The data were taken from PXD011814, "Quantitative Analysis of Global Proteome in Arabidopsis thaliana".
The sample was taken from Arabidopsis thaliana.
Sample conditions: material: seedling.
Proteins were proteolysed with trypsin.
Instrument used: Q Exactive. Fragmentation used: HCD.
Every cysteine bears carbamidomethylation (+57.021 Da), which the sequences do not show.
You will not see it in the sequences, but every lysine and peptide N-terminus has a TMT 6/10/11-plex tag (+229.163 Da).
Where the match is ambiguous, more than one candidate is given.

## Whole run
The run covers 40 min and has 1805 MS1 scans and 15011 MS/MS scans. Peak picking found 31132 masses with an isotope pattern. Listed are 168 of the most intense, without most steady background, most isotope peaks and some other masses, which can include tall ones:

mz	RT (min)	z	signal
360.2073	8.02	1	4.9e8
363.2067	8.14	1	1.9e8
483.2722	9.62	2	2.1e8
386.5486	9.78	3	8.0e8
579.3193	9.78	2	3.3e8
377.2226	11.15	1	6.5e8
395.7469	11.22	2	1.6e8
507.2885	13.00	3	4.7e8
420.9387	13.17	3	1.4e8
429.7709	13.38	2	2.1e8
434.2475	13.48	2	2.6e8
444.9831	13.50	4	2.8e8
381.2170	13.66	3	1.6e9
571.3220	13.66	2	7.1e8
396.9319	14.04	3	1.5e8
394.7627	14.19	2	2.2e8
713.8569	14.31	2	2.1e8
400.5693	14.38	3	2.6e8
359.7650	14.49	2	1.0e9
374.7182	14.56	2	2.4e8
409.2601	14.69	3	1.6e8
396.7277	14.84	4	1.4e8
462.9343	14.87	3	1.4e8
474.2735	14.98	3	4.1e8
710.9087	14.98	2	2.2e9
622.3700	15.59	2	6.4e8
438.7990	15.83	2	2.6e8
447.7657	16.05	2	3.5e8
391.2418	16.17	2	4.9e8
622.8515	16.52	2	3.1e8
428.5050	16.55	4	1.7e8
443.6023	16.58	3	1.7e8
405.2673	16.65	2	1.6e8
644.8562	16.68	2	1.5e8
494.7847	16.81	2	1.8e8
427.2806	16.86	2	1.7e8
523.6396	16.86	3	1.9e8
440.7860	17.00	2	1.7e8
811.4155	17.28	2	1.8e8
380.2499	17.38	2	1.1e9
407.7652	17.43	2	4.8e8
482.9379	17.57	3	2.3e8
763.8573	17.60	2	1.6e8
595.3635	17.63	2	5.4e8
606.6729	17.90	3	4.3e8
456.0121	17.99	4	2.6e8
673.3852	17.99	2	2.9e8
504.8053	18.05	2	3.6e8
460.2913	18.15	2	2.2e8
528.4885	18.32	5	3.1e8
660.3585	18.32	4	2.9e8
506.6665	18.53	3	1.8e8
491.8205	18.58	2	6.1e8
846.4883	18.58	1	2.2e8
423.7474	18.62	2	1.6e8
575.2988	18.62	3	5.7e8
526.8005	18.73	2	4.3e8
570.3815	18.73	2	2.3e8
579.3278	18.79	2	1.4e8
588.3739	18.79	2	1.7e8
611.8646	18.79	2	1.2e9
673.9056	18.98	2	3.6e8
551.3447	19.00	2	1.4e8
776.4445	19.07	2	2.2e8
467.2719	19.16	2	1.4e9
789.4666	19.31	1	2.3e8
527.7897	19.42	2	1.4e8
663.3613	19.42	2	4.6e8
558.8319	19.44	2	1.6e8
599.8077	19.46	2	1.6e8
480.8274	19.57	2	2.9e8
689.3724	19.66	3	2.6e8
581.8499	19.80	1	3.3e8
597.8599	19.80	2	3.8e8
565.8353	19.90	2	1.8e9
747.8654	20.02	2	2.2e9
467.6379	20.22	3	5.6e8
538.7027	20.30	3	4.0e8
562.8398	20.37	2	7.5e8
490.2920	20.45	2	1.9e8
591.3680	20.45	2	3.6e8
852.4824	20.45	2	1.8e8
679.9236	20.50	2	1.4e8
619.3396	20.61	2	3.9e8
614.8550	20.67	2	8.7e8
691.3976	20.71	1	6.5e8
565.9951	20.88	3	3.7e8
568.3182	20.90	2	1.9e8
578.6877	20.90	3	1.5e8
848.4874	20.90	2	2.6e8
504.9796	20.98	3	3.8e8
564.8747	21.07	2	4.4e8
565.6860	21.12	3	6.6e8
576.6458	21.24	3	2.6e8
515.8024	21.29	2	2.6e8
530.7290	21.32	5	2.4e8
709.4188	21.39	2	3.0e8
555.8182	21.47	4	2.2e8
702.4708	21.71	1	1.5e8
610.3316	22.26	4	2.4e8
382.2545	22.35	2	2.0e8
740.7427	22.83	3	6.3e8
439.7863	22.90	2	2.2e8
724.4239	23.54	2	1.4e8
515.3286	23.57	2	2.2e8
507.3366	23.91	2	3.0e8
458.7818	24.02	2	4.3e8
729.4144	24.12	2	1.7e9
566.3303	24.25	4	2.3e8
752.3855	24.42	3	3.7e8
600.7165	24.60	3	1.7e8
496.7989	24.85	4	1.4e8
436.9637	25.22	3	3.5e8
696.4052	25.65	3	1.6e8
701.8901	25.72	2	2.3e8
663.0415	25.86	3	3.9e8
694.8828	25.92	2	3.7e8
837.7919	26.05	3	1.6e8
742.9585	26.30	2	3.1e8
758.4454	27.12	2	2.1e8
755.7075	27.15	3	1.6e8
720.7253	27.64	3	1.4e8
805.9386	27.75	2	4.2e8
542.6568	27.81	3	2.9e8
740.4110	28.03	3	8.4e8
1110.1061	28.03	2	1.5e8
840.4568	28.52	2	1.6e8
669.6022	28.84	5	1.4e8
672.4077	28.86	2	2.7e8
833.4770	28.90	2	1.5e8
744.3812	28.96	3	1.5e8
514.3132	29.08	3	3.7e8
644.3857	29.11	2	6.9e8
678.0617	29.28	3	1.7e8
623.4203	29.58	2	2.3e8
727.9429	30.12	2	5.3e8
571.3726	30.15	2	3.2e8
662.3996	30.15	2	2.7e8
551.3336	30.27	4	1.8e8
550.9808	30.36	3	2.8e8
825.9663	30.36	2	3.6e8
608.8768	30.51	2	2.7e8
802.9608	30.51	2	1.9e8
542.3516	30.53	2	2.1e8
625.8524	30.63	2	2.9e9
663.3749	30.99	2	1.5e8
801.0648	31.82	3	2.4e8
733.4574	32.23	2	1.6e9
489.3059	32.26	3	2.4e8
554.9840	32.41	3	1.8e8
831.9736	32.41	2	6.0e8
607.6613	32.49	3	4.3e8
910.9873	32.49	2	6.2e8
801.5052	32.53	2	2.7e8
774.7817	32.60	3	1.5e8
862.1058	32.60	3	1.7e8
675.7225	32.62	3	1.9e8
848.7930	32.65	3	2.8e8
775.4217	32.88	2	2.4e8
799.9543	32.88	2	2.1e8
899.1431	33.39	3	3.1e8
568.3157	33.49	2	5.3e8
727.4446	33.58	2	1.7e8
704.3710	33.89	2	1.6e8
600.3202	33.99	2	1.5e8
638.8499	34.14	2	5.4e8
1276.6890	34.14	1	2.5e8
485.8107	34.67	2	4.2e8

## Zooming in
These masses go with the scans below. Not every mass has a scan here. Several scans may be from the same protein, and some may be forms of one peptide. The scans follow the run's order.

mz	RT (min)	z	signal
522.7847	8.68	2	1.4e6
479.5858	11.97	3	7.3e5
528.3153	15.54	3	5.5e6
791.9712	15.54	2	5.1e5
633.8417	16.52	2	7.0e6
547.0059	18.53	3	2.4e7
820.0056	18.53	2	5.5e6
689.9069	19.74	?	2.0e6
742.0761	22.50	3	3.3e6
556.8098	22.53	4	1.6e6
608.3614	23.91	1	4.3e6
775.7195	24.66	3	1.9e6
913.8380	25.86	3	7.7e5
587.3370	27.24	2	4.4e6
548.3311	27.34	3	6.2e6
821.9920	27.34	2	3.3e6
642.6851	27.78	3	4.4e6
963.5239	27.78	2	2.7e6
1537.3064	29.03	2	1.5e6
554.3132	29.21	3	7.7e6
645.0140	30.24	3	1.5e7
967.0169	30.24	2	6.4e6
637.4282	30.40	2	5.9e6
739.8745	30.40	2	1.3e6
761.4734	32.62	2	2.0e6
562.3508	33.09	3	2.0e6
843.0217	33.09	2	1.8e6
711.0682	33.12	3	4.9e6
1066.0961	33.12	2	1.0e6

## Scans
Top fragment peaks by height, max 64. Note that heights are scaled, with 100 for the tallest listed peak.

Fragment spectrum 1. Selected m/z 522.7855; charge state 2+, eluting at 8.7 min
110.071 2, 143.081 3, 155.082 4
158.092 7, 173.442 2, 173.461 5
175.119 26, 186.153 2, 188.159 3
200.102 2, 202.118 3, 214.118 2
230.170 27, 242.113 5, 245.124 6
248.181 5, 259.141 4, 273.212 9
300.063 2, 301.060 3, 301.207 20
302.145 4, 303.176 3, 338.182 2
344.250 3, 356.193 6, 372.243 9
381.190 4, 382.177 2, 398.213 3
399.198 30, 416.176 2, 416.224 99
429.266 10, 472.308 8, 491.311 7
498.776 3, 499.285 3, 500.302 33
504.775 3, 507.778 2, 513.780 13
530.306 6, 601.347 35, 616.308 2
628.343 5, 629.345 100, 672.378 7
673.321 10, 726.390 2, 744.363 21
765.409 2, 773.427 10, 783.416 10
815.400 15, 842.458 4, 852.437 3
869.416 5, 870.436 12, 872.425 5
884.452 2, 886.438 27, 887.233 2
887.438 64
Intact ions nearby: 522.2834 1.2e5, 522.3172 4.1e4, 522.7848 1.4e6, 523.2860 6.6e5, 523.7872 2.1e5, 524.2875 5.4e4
Call: AAGAEPGSR
P(correct): 99%
Alternatives: none in contention
Protein: Long chain acyl-CoA synthetase 1 (LACS1, O22898)
Identified fragments:
175.119  y1
416.224  y4
616.308  y6
673.321  y7
744.363  y8
301.207  b1
372.243  b2
429.266  b3
500.302  b4
629.345  b5
726.390  b6
783.416  b7
158.092  y1-NH3
245.124  y2-NH3
302.145  y3-NH3
398.213  y4-H2O
399.198  y4-NH3
200.102  y4-NH3(2+)
765.409  b7-H2O
852.437  b8-H2O
273.212  a1
344.250  a2
472.308  a4
601.347  a5
513.780  p-H2O(2+)
155.082  internal-PG
242.113  internal-PGS
230.170  cleaved tag

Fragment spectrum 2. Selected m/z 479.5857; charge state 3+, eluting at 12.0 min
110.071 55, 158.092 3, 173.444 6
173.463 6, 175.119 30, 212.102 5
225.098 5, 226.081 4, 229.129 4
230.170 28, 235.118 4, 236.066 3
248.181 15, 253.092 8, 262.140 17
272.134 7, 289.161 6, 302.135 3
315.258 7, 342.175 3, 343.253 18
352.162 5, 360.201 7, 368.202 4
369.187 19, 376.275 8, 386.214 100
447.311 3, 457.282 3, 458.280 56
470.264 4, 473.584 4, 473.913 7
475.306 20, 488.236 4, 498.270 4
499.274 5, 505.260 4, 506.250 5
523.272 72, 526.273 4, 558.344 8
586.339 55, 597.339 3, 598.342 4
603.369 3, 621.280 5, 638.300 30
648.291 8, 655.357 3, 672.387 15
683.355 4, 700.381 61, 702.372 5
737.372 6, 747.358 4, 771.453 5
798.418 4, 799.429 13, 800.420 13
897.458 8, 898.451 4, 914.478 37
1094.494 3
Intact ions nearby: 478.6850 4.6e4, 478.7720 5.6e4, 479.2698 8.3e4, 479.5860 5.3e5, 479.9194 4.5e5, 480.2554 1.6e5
Call: IDQNVDHPNR
P(correct): 99%
Alternatives: none in contention
Protein: MLP-like protein 165 (MLP165, Q9C7I7)
Identified fragments:
175.119  y1
289.161  y2
386.214  y3
523.272  y4
262.140  y4(2+)
638.300  y5
737.372  y6
369.187  y6(2+)
1094.494  y9
343.253  b1
458.280  b2
586.339  b3
700.381  b4
914.478  b6
526.273  b7(2+)
158.092  y1-NH3
272.134  y2-NH3
368.202  y3-H2O
505.260  y4-H2O
506.250  y4-NH3
683.355  b4-NH3
897.458  b6-NH3
315.258  a1
558.344  a3
672.387  a4
473.584  p-H2O(3+)
473.913  p-NH3(3+)
212.102  internal-PN
225.098  internal-DH-CO
235.118  internal-HP
253.092  internal-DH
342.175  internal-QNV
352.162  internal-VDH
110.071  imm(H)
230.170  cleaved tag

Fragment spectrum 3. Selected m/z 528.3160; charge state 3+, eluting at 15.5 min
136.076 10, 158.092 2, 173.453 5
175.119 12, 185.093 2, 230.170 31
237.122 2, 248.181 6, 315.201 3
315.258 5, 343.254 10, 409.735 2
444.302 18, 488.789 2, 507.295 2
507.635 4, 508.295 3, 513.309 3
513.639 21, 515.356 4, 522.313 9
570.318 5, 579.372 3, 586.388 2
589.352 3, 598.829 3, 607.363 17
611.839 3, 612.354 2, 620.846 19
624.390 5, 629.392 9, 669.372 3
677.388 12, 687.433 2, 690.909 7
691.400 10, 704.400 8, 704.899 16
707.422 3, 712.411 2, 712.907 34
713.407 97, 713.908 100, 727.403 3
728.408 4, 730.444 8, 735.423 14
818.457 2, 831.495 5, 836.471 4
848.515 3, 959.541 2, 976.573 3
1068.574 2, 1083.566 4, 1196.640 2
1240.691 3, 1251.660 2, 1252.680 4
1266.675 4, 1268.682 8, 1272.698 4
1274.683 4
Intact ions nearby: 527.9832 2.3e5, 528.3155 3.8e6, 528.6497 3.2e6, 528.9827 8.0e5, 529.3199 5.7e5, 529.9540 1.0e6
Call: LTYQTTNKR
P(correct): 99%
Alternatives: none in contention
Protein: Large ribosomal subunit protein eL34x (RPL34C, Q9LJW6)
Identified fragments:
175.119  y1
848.515  y5
976.573  y6
488.789  y6(2+)
570.318  y7(2+)
1240.691  y8
620.846  y8(2+)
343.254  b1
444.302  b2
607.363  b3
735.423  b4
836.471  b5
158.092  y1-NH3
629.392  y3-NH3
315.201  y3-NH3(2+)
730.444  y4-NH3
831.495  y5-NH3
959.541  y6-NH3
611.839  y8-H2O(2+)
589.352  b3-H2O
818.457  b5-H2O
315.258  a1
579.372  a3
522.313  p-H2O(3+)
136.076  imm(Y)
230.170  cleaved tag

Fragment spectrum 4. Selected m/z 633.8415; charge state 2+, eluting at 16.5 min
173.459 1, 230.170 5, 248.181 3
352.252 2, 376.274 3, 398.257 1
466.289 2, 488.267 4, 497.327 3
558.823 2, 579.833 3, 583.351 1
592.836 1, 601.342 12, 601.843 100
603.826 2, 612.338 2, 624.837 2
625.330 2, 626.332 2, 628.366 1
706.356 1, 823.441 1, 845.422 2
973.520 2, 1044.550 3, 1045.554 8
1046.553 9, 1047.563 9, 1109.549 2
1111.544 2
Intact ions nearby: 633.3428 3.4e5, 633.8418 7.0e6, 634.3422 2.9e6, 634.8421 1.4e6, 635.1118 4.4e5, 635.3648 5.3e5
Call: unidentified

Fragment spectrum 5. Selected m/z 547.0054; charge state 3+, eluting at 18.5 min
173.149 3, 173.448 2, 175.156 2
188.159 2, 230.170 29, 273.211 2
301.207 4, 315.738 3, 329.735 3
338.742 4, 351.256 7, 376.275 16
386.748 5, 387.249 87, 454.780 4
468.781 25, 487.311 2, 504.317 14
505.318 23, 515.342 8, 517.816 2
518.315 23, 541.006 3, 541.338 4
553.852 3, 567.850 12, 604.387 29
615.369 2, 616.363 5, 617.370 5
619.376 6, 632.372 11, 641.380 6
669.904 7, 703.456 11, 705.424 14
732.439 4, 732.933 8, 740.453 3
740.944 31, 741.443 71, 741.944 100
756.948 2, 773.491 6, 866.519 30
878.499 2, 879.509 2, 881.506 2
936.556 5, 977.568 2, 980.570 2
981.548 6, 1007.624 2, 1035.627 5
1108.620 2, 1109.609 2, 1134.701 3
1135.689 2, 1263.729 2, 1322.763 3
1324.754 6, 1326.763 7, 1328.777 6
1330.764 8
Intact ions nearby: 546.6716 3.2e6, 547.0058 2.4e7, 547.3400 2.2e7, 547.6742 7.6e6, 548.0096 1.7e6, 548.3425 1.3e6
Call: AKDYVVEK
P(correct): 99%
Alternatives: none in contention
Protein: Protein COLD-REGULATED 15A, chloroplastic (COR15A, Q42512)
Identified fragments:
376.275  y1
505.318  y2
604.387  y3
703.456  y4
866.519  y5
981.548  y6
669.904  y7(2+)
301.207  b1
329.735  b2(2+)
773.491  b3
387.249  b3(2+)
936.556  b4
468.781  b4(2+)
1035.627  b5
518.315  b5(2+)
1134.701  b6
567.850  b6(2+)
1263.729  b7
632.372  b7(2+)
487.311  y2-H2O
273.211  a1
1007.624  a5
541.006  p-H2O(3+)
230.170  cleaved tag
541.338  p-H2O(3+)+i

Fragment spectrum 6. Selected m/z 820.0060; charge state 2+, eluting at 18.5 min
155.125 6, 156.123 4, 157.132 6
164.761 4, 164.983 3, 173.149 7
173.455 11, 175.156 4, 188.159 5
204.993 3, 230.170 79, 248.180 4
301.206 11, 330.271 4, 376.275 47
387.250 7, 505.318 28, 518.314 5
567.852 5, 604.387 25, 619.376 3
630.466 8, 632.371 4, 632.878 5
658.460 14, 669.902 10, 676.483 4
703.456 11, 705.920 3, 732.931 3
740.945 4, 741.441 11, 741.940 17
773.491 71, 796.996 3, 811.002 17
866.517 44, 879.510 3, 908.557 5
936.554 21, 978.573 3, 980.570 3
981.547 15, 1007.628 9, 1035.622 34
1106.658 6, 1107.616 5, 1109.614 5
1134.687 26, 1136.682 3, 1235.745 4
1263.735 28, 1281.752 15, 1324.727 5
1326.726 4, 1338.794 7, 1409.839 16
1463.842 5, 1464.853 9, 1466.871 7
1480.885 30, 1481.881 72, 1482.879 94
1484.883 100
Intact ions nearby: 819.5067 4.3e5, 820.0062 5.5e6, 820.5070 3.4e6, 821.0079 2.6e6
The same neutral mass as scan 5, in a different charge state and at about the same time. Recurring here: scan 5's b7(2+), y1, y2, y3, y4, y5, y6 and y7(2+).
Call: AKDYVVEK
P(correct): 99%
Alternatives: none in contention
Protein: Protein COLD-REGULATED 15A, chloroplastic (COR15A, Q42512)
Identified fragments:
376.275  y1
505.318  y2
604.387  y3
703.456  y4
866.517  y5
981.547  y6
1338.794  y7
669.902  y7(2+)
301.206  b1
658.460  b2
773.491  b3
936.554  b4
1035.622  b5
518.314  b5(2+)
1134.687  b6
567.852  b6(2+)
1263.735  b7
632.371  b7(2+)
630.466  a2
908.557  a4
1007.628  a5
1235.745  a7
811.002  p-H2O(2+)
230.170  cleaved tag
632.878  b7(2+)+i

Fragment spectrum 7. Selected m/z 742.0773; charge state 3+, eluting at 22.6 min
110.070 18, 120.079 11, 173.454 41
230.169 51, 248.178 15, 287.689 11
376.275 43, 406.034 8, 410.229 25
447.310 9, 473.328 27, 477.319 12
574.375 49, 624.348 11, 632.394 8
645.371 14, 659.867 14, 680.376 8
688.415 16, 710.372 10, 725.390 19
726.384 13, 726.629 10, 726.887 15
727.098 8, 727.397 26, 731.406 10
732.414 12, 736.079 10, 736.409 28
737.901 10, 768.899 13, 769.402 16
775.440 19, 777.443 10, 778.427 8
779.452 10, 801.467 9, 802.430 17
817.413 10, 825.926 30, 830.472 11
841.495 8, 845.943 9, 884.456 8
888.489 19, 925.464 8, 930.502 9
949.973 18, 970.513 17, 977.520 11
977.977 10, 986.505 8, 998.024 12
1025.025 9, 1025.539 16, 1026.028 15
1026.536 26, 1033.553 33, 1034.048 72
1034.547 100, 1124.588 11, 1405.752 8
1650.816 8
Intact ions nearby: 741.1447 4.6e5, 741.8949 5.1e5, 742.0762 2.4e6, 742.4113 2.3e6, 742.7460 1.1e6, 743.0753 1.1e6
Call: GSTSTRPAIFAMSNPTK
P(correct): 99%
Alternatives: none in contention
Protein: NAD-dependent malic enzyme 1, mitochondrial (NAD-ME1, Q9SIU0)
Identified fragments:
376.275  y1
477.319  y2
574.375  y3
287.689  y3(2+)
688.415  y4
775.440  y5
977.520  y7
1124.588  y8
1405.752  y11
410.229  b6(2+)
624.348  b10(2+)
659.867  b11(2+)
725.390  b12(2+)
768.899  b13(2+)
1650.816  b14
825.926  b14(2+)
888.489  y6-H2O
802.430  b6-NH3
970.513  b8-NH3
817.413  b14-NH3(2+)
736.079  p-H2O(3+)
736.409  p-NH3(3+)
120.079  imm(F)
230.169  cleaved tag
769.402  b13(2+)+i

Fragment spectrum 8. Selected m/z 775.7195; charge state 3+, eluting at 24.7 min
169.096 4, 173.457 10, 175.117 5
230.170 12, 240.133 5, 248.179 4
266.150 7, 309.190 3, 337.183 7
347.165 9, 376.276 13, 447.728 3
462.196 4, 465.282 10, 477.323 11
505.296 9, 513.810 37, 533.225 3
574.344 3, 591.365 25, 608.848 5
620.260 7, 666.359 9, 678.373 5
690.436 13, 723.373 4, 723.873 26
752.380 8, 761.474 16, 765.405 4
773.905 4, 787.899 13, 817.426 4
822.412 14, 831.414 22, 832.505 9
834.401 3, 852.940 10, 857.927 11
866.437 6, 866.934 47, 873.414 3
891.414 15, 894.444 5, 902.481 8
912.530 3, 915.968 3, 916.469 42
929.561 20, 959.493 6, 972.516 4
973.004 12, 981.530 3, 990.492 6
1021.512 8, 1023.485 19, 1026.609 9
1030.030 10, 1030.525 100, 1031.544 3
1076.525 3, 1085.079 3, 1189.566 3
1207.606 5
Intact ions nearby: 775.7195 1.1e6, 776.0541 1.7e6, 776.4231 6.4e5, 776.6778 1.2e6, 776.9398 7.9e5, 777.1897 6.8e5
Call: M[Oxidation]ISTSEEIAQVGTISAN[Deamidated]GDR
P(correct): 90%
Alternatives: none in contention
Protein: Chaperonin CPN60-like 1, mitochondrial (At2g33210, Q8L7B5)
Identified fragments:
175.117  y1
347.165  y3
462.196  y4
533.225  y5
620.260  y6
834.401  y8
891.414  y9
990.492  y10
1189.566  y12
678.373  b4
765.405  b5
894.444  b6
1023.485  b7
1207.606  b9
873.414  y9-H2O
230.170  cleaved tag

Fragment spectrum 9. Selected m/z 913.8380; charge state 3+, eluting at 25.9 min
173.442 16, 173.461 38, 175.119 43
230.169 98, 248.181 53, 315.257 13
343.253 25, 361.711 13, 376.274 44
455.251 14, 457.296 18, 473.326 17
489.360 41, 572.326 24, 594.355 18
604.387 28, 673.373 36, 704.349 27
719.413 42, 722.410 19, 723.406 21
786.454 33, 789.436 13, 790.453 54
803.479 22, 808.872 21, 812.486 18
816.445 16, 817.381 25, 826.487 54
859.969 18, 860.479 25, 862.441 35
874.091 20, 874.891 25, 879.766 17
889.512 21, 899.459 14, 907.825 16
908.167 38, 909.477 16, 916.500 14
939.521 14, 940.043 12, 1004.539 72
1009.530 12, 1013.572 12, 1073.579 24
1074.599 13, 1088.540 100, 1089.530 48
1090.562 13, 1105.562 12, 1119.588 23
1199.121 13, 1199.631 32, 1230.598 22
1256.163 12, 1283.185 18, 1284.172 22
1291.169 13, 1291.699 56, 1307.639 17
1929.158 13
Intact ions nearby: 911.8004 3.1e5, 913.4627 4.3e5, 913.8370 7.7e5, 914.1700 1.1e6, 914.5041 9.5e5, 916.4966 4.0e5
Call: INHGAWISSVKPEFGPGISER
P(correct): 99%
Alternatives: none in contention
Protein: Amidase 1 (AMI1, Q9FR37)
Identified fragments:
175.119  y1
862.441  y8
1088.540  y10
723.406  y11(2+)
816.445  y13(2+)
859.969  y14(2+)
916.500  y15(2+)
1009.530  y16(2+)
1073.579  y18(2+)
1199.121  y20(2+)
343.253  b1
457.296  b2
594.355  b3
722.410  b5
361.711  b5(2+)
826.487  b11(2+)
939.521  b13(2+)
1283.185  b20(2+)
1004.539  b7-NH3
315.257  a1
907.825  p-H2O(3+)
908.167  p-NH3(3+)
230.169  cleaved tag
1199.631  y20(2+)+i

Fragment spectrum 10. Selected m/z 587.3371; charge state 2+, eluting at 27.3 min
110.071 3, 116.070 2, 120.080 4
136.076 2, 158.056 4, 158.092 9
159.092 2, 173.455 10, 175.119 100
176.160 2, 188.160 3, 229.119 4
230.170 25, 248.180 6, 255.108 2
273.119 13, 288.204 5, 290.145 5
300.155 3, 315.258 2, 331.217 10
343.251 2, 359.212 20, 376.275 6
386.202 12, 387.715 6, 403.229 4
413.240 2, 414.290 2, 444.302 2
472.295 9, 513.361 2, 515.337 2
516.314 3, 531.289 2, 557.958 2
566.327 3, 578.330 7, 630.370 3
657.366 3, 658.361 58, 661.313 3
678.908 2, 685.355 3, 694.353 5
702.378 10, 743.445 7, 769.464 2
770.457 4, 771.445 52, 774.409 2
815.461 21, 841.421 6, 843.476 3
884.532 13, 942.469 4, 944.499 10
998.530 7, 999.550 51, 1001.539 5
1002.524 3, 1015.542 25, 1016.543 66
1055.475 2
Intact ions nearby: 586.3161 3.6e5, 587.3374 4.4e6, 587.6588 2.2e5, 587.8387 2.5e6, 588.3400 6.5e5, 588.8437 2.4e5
Call: ELDAILDR
P(correct): 99%
Alternatives: none in contention
Protein: CYP706A6 (AXX17_At4g13850, A0A178V0L4)
Identified fragments:
175.119  y1
290.145  y2
403.229  y3
516.314  y4
702.378  y6
815.461  y7
359.212  b1
472.295  b2
658.361  b4
771.445  b5
884.532  b6
999.550  b7
158.092  y1-NH3
273.119  y2-NH3
386.202  y3-NH3
685.355  y6-NH3
331.217  a1
444.302  a2
630.370  a4
743.445  a5
578.330  p-H2O(2+)
229.119  internal-LD
300.155  internal-LDA
413.240  internal-LDAI
230.170  cleaved tag

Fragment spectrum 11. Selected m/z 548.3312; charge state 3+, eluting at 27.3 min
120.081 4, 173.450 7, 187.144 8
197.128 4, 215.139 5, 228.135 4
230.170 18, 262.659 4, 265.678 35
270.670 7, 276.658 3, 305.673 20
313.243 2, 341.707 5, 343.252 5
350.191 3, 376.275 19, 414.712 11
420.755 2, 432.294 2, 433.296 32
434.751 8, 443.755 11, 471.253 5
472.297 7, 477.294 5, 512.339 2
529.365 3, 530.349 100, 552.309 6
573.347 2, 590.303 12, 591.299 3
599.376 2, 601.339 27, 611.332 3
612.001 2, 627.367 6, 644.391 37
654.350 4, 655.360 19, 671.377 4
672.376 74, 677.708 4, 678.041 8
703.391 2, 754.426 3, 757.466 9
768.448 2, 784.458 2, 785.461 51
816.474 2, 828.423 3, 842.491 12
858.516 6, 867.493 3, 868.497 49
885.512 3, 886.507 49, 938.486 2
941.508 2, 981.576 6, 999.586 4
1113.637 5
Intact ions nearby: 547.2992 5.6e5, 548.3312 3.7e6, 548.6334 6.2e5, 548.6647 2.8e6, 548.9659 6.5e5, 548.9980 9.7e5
Call: LEEALTINPGK
P(correct): 99%
Alternatives: none in contention
Protein: Mitochondrial import receptor subunit TOM20-2 (TOM20-2, P82873)
Identified fragments:
376.275  y1
433.296  y2
530.349  y3
265.678  y3(2+)
644.391  y4
858.516  y6
343.252  b1
472.297  b2
601.339  b3
672.376  b4
785.461  b5
886.507  b6
999.586  b7
1113.637  b8
512.339  y3-H2O
627.367  y4-NH3
868.497  b6-H2O
981.576  b7-H2O
573.347  a3
757.466  a5
187.144  internal-LT-CO
197.128  internal-LT-H2O
215.139  internal-LT
228.135  internal-IN
230.170  cleaved tag

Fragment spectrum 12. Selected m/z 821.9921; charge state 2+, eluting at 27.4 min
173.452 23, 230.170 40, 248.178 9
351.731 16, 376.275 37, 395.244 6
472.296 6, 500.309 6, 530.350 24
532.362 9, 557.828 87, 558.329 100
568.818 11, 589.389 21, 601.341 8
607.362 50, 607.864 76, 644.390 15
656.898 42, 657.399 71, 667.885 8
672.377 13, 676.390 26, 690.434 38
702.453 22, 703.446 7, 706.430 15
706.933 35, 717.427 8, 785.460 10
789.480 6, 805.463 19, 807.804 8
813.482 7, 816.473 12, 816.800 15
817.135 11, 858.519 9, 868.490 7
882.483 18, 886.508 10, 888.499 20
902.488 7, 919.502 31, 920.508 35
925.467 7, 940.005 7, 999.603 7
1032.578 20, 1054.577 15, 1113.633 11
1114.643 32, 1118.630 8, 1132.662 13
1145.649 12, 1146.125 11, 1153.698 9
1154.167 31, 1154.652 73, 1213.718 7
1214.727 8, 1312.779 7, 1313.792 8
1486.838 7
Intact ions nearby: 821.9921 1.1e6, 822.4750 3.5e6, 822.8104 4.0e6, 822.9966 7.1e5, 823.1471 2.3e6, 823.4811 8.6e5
Same neutral mass as scan 11, at another charge and at about the same time. Recurring here: scan 11's b4, b5, b6, b8, y1, y3, y4 and y6.
Call: LEEALTINPGK
P(correct): 99%
Alternatives: none in contention
Protein: Mitochondrial import receptor subunit TOM20-2 (TOM20-2, P82873)
Identified fragments:
376.275  y1
530.350  y3
644.390  y4
858.519  y6
472.296  b2
601.341  b3
672.377  b4
785.460  b5
886.508  b6
1113.633  b8
1154.652  y9-NH3
868.490  b6-H2O
813.482  p-NH3(2+)
230.170  cleaved tag

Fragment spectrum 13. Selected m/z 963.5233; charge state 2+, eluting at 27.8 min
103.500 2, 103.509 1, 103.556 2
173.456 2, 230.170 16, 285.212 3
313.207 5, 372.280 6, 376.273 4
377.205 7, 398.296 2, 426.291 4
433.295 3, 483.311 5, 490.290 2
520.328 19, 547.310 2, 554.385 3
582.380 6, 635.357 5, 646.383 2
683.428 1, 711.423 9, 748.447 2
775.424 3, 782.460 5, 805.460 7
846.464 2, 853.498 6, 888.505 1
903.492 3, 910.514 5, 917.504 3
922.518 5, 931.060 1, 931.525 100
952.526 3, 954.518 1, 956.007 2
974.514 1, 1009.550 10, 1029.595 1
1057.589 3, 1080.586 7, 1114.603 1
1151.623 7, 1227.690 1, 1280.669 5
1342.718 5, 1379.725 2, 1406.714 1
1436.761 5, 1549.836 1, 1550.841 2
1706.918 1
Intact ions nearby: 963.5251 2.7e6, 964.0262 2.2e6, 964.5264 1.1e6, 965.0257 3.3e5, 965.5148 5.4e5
Call: M[Oxidation]IGVEAAGFGLDSGK
P(correct): 99%
Alternatives: none in contention
Protein: Tryptophan synthase beta chain 1, chloroplastic (TSB1, P14671) (or a close relative)
Identified fragments:
376.273  y1
433.295  y2
520.328  y3
635.357  y4
748.447  y5
805.460  y6
952.526  y7
1009.550  y8
1080.586  y9
1151.623  y10
1280.669  y11
1379.725  y12
1436.761  y13
1549.836  y14
377.205  b1
490.290  b2
547.310  b3
646.383  b4
775.424  b5
846.464  b6
917.504  b7
974.514  b8
1406.714  b12
426.291  b2-CH4SO
483.311  b3-CH4SO
582.380  b4-CH4SO
711.423  b5-CH4SO
782.460  b6-CH4SO
853.498  b7-CH4SO
910.514  b8-CH4SO
1057.589  b9-CH4SO
1114.603  b10-CH4SO
1227.690  b11-CH4SO
1342.718  b12-CH4SO
931.525  p-CH4SO(2+)
954.518  p-H2O(2+)
230.170  cleaved tag
1550.841  y14+i

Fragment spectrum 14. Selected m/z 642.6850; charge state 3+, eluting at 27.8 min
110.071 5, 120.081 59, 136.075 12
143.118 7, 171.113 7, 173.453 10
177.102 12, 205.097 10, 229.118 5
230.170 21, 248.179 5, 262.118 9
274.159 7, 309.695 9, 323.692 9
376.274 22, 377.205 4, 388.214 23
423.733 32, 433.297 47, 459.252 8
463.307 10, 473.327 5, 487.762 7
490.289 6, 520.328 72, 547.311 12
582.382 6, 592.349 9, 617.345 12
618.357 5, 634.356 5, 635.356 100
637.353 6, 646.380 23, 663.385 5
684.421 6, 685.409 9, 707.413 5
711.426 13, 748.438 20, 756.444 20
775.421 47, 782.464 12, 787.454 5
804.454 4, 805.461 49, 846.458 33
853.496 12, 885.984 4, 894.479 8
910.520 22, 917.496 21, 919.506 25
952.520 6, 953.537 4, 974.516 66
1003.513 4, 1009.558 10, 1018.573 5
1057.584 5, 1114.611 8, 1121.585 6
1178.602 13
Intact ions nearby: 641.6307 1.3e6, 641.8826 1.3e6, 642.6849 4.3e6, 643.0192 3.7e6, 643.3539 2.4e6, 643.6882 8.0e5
The same neutral mass as scan 13, at another charge and at about the same time. The peaks in common include scan 13's b8, y1, y2, y3, y4, y5, y6 and y8.
Call: M[Oxidation]IGVEAAGFGLDSGK
P(correct): 99%
Alternatives: none in contention
Protein: Tryptophan synthase beta chain 1, chloroplastic (TSB1, P14671) (or a close relative)
Identified fragments:
376.274  y1
433.297  y2
520.328  y3
635.356  y4
748.438  y5
805.461  y6
1009.558  y8
377.205  b1
490.289  b2
547.311  b3
646.380  b4
775.421  b5
846.458  b6
917.496  b7
974.516  b8
1121.585  b9
1178.602  b10
617.345  y4-H2O
787.454  y6-H2O
582.382  b4-CH4SO
711.426  b5-CH4SO
782.464  b6-CH4SO
853.496  b7-CH4SO
910.520  b8-CH4SO
1057.584  b9-CH4SO
1114.611  b10-CH4SO
143.118  internal-IG-CO
171.113  internal-IG
177.102  internal-GF-CO
205.097  internal-GF
229.118  internal-VE
262.118  internal-GFG
120.081  imm(F)
230.170  cleaved tag

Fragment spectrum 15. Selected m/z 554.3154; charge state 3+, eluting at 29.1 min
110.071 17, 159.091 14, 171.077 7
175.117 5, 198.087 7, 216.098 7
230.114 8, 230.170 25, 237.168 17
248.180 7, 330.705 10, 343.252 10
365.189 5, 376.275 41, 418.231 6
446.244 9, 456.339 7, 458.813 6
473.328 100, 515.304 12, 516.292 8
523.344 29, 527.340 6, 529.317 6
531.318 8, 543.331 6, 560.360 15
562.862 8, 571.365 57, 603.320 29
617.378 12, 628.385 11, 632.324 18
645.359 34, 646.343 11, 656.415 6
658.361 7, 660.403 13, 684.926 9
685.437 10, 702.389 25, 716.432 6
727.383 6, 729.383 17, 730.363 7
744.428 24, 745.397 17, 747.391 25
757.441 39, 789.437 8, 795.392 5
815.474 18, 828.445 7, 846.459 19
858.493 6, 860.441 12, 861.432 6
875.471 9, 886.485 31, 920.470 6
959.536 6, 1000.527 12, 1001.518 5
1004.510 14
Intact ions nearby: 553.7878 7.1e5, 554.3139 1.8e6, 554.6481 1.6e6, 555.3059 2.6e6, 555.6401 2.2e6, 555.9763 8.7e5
Call: none found
Several fragments fit a peptide of similar m/z: GMLNVMEHFK [z=3] - y1 376.275, b2 418.231, y2 523.344, b3 531.318, b4 645.359, y3 660.403, b5 744.428, b6 875.471, b7 1004.510

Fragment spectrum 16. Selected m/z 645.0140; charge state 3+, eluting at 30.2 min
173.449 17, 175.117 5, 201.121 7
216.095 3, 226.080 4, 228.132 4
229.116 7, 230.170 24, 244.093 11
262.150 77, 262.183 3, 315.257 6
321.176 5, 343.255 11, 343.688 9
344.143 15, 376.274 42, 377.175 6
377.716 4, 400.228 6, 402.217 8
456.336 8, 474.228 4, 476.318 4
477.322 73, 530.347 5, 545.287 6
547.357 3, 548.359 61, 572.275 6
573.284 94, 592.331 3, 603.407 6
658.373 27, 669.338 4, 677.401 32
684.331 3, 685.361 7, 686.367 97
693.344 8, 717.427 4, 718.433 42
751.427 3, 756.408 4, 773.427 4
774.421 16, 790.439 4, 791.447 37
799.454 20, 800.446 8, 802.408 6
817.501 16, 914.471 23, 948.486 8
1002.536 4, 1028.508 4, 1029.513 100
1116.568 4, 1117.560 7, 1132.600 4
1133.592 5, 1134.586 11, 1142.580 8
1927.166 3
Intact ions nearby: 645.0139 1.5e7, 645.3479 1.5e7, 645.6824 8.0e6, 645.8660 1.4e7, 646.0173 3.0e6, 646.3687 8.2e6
Call: GDGNILDDLNEATK
P(correct): 99%
Alternatives: none in contention
Protein: Protein COLD-REGULATED 15A, chloroplastic (COR15A, Q42512)
Identified fragments:
376.274  y1
477.322  y2
548.359  y3
677.401  y4
791.447  y5
1134.586  y8
402.217  b2
573.284  b4
686.367  b5
799.454  b6
914.471  b7
1029.513  b8
1142.580  b9
530.347  y3-H2O
773.427  y5-H2O
774.421  y5-NH3
1002.536  y7-NH3
1116.568  y8-H2O
1117.560  y8-NH3
669.338  b5-NH3
545.287  a4
658.373  a5
201.121  internal-LD-CO
216.095  internal-NE-CO
226.080  internal-NE-H2O
228.132  internal-NI
229.116  internal-LD
244.093  internal-NE
344.143  internal-LDD
230.170  cleaved tag

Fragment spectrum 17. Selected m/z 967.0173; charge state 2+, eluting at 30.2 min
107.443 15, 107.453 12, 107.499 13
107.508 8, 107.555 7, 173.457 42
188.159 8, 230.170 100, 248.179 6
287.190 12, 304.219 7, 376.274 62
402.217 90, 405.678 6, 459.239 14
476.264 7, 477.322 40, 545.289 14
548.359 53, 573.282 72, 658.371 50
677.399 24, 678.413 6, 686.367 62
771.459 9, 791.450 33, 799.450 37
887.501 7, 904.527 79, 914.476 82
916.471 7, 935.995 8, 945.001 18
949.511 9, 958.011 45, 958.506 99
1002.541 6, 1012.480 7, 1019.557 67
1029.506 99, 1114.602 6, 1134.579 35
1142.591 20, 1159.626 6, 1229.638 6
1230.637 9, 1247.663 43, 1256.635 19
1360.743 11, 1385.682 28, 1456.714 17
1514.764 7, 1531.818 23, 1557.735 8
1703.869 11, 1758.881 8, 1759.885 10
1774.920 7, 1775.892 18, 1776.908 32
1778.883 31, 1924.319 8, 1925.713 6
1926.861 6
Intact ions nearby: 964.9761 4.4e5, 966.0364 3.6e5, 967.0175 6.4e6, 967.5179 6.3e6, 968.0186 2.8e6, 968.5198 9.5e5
The same neutral mass as scan 16, at another charge and at about the same time. Shared peaks include that scan's b8, b9, y1, y2, y3, y4, y5 and y8.
Call: GDGNILDDLNEATK
P(correct): 99%
Alternatives: none in contention
Protein: Protein COLD-REGULATED 15A, chloroplastic (COR15A, Q42512)
Identified fragments:
376.274  y1
477.322  y2
548.359  y3
677.399  y4
791.450  y5
904.527  y6
1019.557  y7
1134.579  y8
1247.663  y9
1360.743  y10
1531.818  y12
287.190  b1
402.217  b2
459.239  b3
573.282  b4
686.367  b5
799.450  b6
914.476  b7
1029.506  b8
1142.591  b9
1256.635  b10
1385.682  b11
1456.714  b12
1557.735  b13
887.501  y6-NH3
1002.541  y7-NH3
1229.638  y9-H2O
1230.637  y9-NH3
1012.480  b8-NH3
545.289  a4
658.371  a5
771.459  a6
958.011  p-H2O(2+)
958.506  p-NH3(2+)
230.170  cleaved tag

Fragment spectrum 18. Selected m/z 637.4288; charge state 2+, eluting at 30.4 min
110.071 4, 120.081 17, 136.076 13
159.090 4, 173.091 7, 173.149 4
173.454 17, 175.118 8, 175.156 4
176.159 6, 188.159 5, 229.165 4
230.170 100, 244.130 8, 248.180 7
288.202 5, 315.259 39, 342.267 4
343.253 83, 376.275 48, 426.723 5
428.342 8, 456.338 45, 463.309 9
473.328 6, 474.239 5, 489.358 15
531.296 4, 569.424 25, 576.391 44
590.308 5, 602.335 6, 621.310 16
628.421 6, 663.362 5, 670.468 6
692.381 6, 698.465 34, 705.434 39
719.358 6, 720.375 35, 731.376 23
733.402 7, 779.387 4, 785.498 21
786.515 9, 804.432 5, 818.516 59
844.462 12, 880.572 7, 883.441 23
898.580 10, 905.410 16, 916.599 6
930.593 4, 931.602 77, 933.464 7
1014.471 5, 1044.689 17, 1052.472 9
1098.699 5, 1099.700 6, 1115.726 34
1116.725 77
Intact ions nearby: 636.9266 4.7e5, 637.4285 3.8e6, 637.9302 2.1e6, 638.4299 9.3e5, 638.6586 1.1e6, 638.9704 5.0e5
Call: IILESLK
P(correct): 99%
Alternatives: none in contention
Protein: Xaa-Pro dipeptidase (AT9943_LOCUS17037, A0A7G2F8D6)
Identified fragments:
376.275  y1
489.358  y2
576.391  y3
705.434  y4
818.516  y5
931.602  y6
343.253  b1
456.338  b2
569.424  b3
698.465  b4
785.498  b5
898.580  b6
880.572  b6-H2O
315.259  a1
428.342  a2
670.468  a4
628.421  p-H2O(2+)
230.170  cleaved tag

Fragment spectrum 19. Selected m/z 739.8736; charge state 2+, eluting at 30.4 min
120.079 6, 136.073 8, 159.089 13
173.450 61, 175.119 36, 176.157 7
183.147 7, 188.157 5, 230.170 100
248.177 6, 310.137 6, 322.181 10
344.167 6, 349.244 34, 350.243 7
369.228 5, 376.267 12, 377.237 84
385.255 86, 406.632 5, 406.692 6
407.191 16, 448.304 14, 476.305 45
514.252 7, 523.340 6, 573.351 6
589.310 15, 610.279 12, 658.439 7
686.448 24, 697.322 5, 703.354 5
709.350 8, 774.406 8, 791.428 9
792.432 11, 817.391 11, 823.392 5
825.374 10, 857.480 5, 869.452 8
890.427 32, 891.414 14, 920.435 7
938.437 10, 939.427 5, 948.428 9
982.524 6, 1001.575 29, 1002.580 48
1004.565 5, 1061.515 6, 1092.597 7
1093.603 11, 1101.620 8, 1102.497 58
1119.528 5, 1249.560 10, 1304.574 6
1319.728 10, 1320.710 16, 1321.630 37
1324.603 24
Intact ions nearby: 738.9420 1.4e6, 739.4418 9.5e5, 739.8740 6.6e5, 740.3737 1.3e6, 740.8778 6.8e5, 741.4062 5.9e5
Call: FPDNNMLGWR
P(correct): 99%
Alternatives: none in contention
Protein: Long chain acyl-CoA synthetase 1 (LACS1, O22898)
Identified fragments:
175.119  y1
890.427  y7
1102.497  y9
377.237  b1
589.310  b3
703.354  b4
817.391  b5
948.428  b6
1061.515  b7
344.167  y2-NH3
349.244  a1
920.435  a6
120.079  imm(F)
159.089  imm(W)
230.170  cleaved tag

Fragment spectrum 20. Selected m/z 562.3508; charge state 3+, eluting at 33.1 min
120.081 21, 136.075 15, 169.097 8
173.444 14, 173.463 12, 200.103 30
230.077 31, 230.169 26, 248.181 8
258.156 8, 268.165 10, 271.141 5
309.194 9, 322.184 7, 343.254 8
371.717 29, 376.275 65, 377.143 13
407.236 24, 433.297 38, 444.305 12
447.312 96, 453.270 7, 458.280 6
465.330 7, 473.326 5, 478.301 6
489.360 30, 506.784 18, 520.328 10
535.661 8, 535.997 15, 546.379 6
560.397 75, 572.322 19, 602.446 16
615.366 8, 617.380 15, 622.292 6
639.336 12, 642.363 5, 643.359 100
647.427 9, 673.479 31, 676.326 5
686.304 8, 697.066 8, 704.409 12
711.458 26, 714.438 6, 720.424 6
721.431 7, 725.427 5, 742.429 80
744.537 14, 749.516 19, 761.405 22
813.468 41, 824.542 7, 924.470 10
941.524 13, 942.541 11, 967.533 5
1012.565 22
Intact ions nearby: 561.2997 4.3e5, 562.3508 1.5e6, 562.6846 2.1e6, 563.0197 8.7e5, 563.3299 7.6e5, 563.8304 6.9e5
Call: IN[Deamidated]NAVAQALLAK
P(correct): 95%
Alternatives: none in contention
Protein: Tryptophan synthase beta chain 1, chloroplastic (TSB1, P14671) (or a close relative)
Identified fragments:
376.275  y1
447.312  y2
560.397  y3
673.479  y4
343.254  b1
458.280  b2
572.322  b3
643.359  b4
742.429  b5
813.468  b6
941.524  b7
1012.565  b8
615.366  a4
714.438  a5
200.103  internal-AQ
230.077  internal-N[Deamidated]N
271.141  internal-AQA
230.169  cleaved tag

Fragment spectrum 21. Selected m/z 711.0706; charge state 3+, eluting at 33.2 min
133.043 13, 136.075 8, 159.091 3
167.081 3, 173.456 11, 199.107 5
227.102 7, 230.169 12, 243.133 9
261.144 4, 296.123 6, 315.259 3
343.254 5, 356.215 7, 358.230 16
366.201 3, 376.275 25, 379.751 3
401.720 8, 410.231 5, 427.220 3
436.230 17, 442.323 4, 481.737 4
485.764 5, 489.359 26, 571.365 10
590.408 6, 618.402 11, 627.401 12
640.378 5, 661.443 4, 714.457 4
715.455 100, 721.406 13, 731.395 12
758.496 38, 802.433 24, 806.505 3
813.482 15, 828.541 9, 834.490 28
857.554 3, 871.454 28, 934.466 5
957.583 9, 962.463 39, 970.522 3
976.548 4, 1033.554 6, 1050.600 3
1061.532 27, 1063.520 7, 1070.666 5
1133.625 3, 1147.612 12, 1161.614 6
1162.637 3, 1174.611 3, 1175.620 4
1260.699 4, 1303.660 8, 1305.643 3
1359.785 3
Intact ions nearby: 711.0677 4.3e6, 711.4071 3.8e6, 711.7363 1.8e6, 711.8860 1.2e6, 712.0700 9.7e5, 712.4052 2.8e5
Call: IVECACVIELPELK
P(correct): 99%
Alternatives: none in contention
Protein: Adenine phosphoribosyltransferase 1, chloroplastic (APT1, P31166)
Identified fragments:
376.275  y1
489.359  y2
618.402  y3
715.455  y4
358.230  y4(2+)
828.541  y5
957.583  y6
1070.666  y7
343.254  b1
442.323  b2
571.365  b3
731.395  b4
802.433  b5
962.463  b6
1061.532  b7
1174.611  b8
1303.660  b9
315.259  a1
934.466  a6
199.107  internal-PE-CO
227.102  internal-PE
243.133  internal-IE
356.215  internal-IEL
133.043  imm(C(cam))
230.169  cleaved tag
1175.620  b8+i

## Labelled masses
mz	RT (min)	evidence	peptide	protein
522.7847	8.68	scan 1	AAGAEPGSR	LACS1
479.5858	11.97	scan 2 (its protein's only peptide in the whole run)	IDQNVDHPNR	MLP165 (rests on one peptide)
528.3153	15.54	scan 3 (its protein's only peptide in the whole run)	LTYQTTNKR	RPL34C (rests on one peptide)
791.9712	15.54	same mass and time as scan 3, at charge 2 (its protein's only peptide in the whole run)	LTYQTTNKR	RPL34C (rests on one peptide)
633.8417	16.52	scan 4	not assigned	-
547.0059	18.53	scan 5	AKDYVVEK	COR15A
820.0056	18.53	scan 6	AKDYVVEK	COR15A
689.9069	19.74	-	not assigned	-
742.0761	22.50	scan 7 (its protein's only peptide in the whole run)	GSTSTRPAIFAMSNPTK	NAD-ME1 (rests on one peptide)
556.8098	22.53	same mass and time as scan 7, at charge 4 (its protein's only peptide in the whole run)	GSTSTRPAIFAMSNPTK	NAD-ME1 (rests on one peptide)
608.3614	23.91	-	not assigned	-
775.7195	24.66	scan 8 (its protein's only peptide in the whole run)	M[Oxidation]ISTSEEIAQVGTISAN[Deamidated]GDR	At2g33210 (rests on one peptide)
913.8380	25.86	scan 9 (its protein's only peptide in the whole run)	INHGAWISSVKPEFGPGISER	AMI1 (rests on one peptide)
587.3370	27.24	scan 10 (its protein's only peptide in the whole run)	ELDAILDR	CYP706A6 (A0A178V0L4) (rests on one peptide)
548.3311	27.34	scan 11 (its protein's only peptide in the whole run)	LEEALTINPGK	TOM20-2 (rests on one peptide)
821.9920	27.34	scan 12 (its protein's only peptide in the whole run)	LEEALTINPGK	TOM20-2 (rests on one peptide)
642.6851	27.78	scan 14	M[Oxidation]IGVEAAGFGLDSGK	TSB1 (or a close relative)
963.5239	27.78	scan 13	M[Oxidation]IGVEAAGFGLDSGK	TSB1 (or a close relative)
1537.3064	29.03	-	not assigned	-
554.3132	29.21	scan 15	not assigned	-
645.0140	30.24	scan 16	GDGNILDDLNEATK	COR15A
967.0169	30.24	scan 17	GDGNILDDLNEATK	COR15A
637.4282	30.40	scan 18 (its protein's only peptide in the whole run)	IILESLK	Xaa-Pro dipeptidase (A0A7G2F8D6) (rests on one peptide)
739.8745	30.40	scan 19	FPDNNMLGWR	LACS1
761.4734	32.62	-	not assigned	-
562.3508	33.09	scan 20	IN[Deamidated]NAVAQALLAK	TSB1 (or a close relative)
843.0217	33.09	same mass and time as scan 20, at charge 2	IN[Deamidated]NAVAQALLAK	TSB1 (or a close relative)
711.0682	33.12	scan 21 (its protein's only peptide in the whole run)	IVECACVIELPELK	APT1 (rests on one peptide)
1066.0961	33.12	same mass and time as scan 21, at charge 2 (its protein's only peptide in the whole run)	IVECACVIELPELK	APT1 (rests on one peptide)

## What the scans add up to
- Scans 1 and 19: 2 peptides of Long chain acyl-CoA synthetase 1 (LACS1, O22898). These scans cover residues 55-64 and 95-103 of its 660 residues.
- Scans 5, 6, 16 and 17: 2 peptides of Protein COLD-REGULATED 15A, chloroplastic (COR15A, Q42512). These scans cover residues 53-66 and 86-93 of its 139 residues.
- Scans 13, 14 and 20: 2 peptides of Tryptophan synthase beta chain 1, chloroplastic (TSB1, P14671). These scans cover residues 166-177 and 330-344 of its 470 residues. Each could also come from a close relative.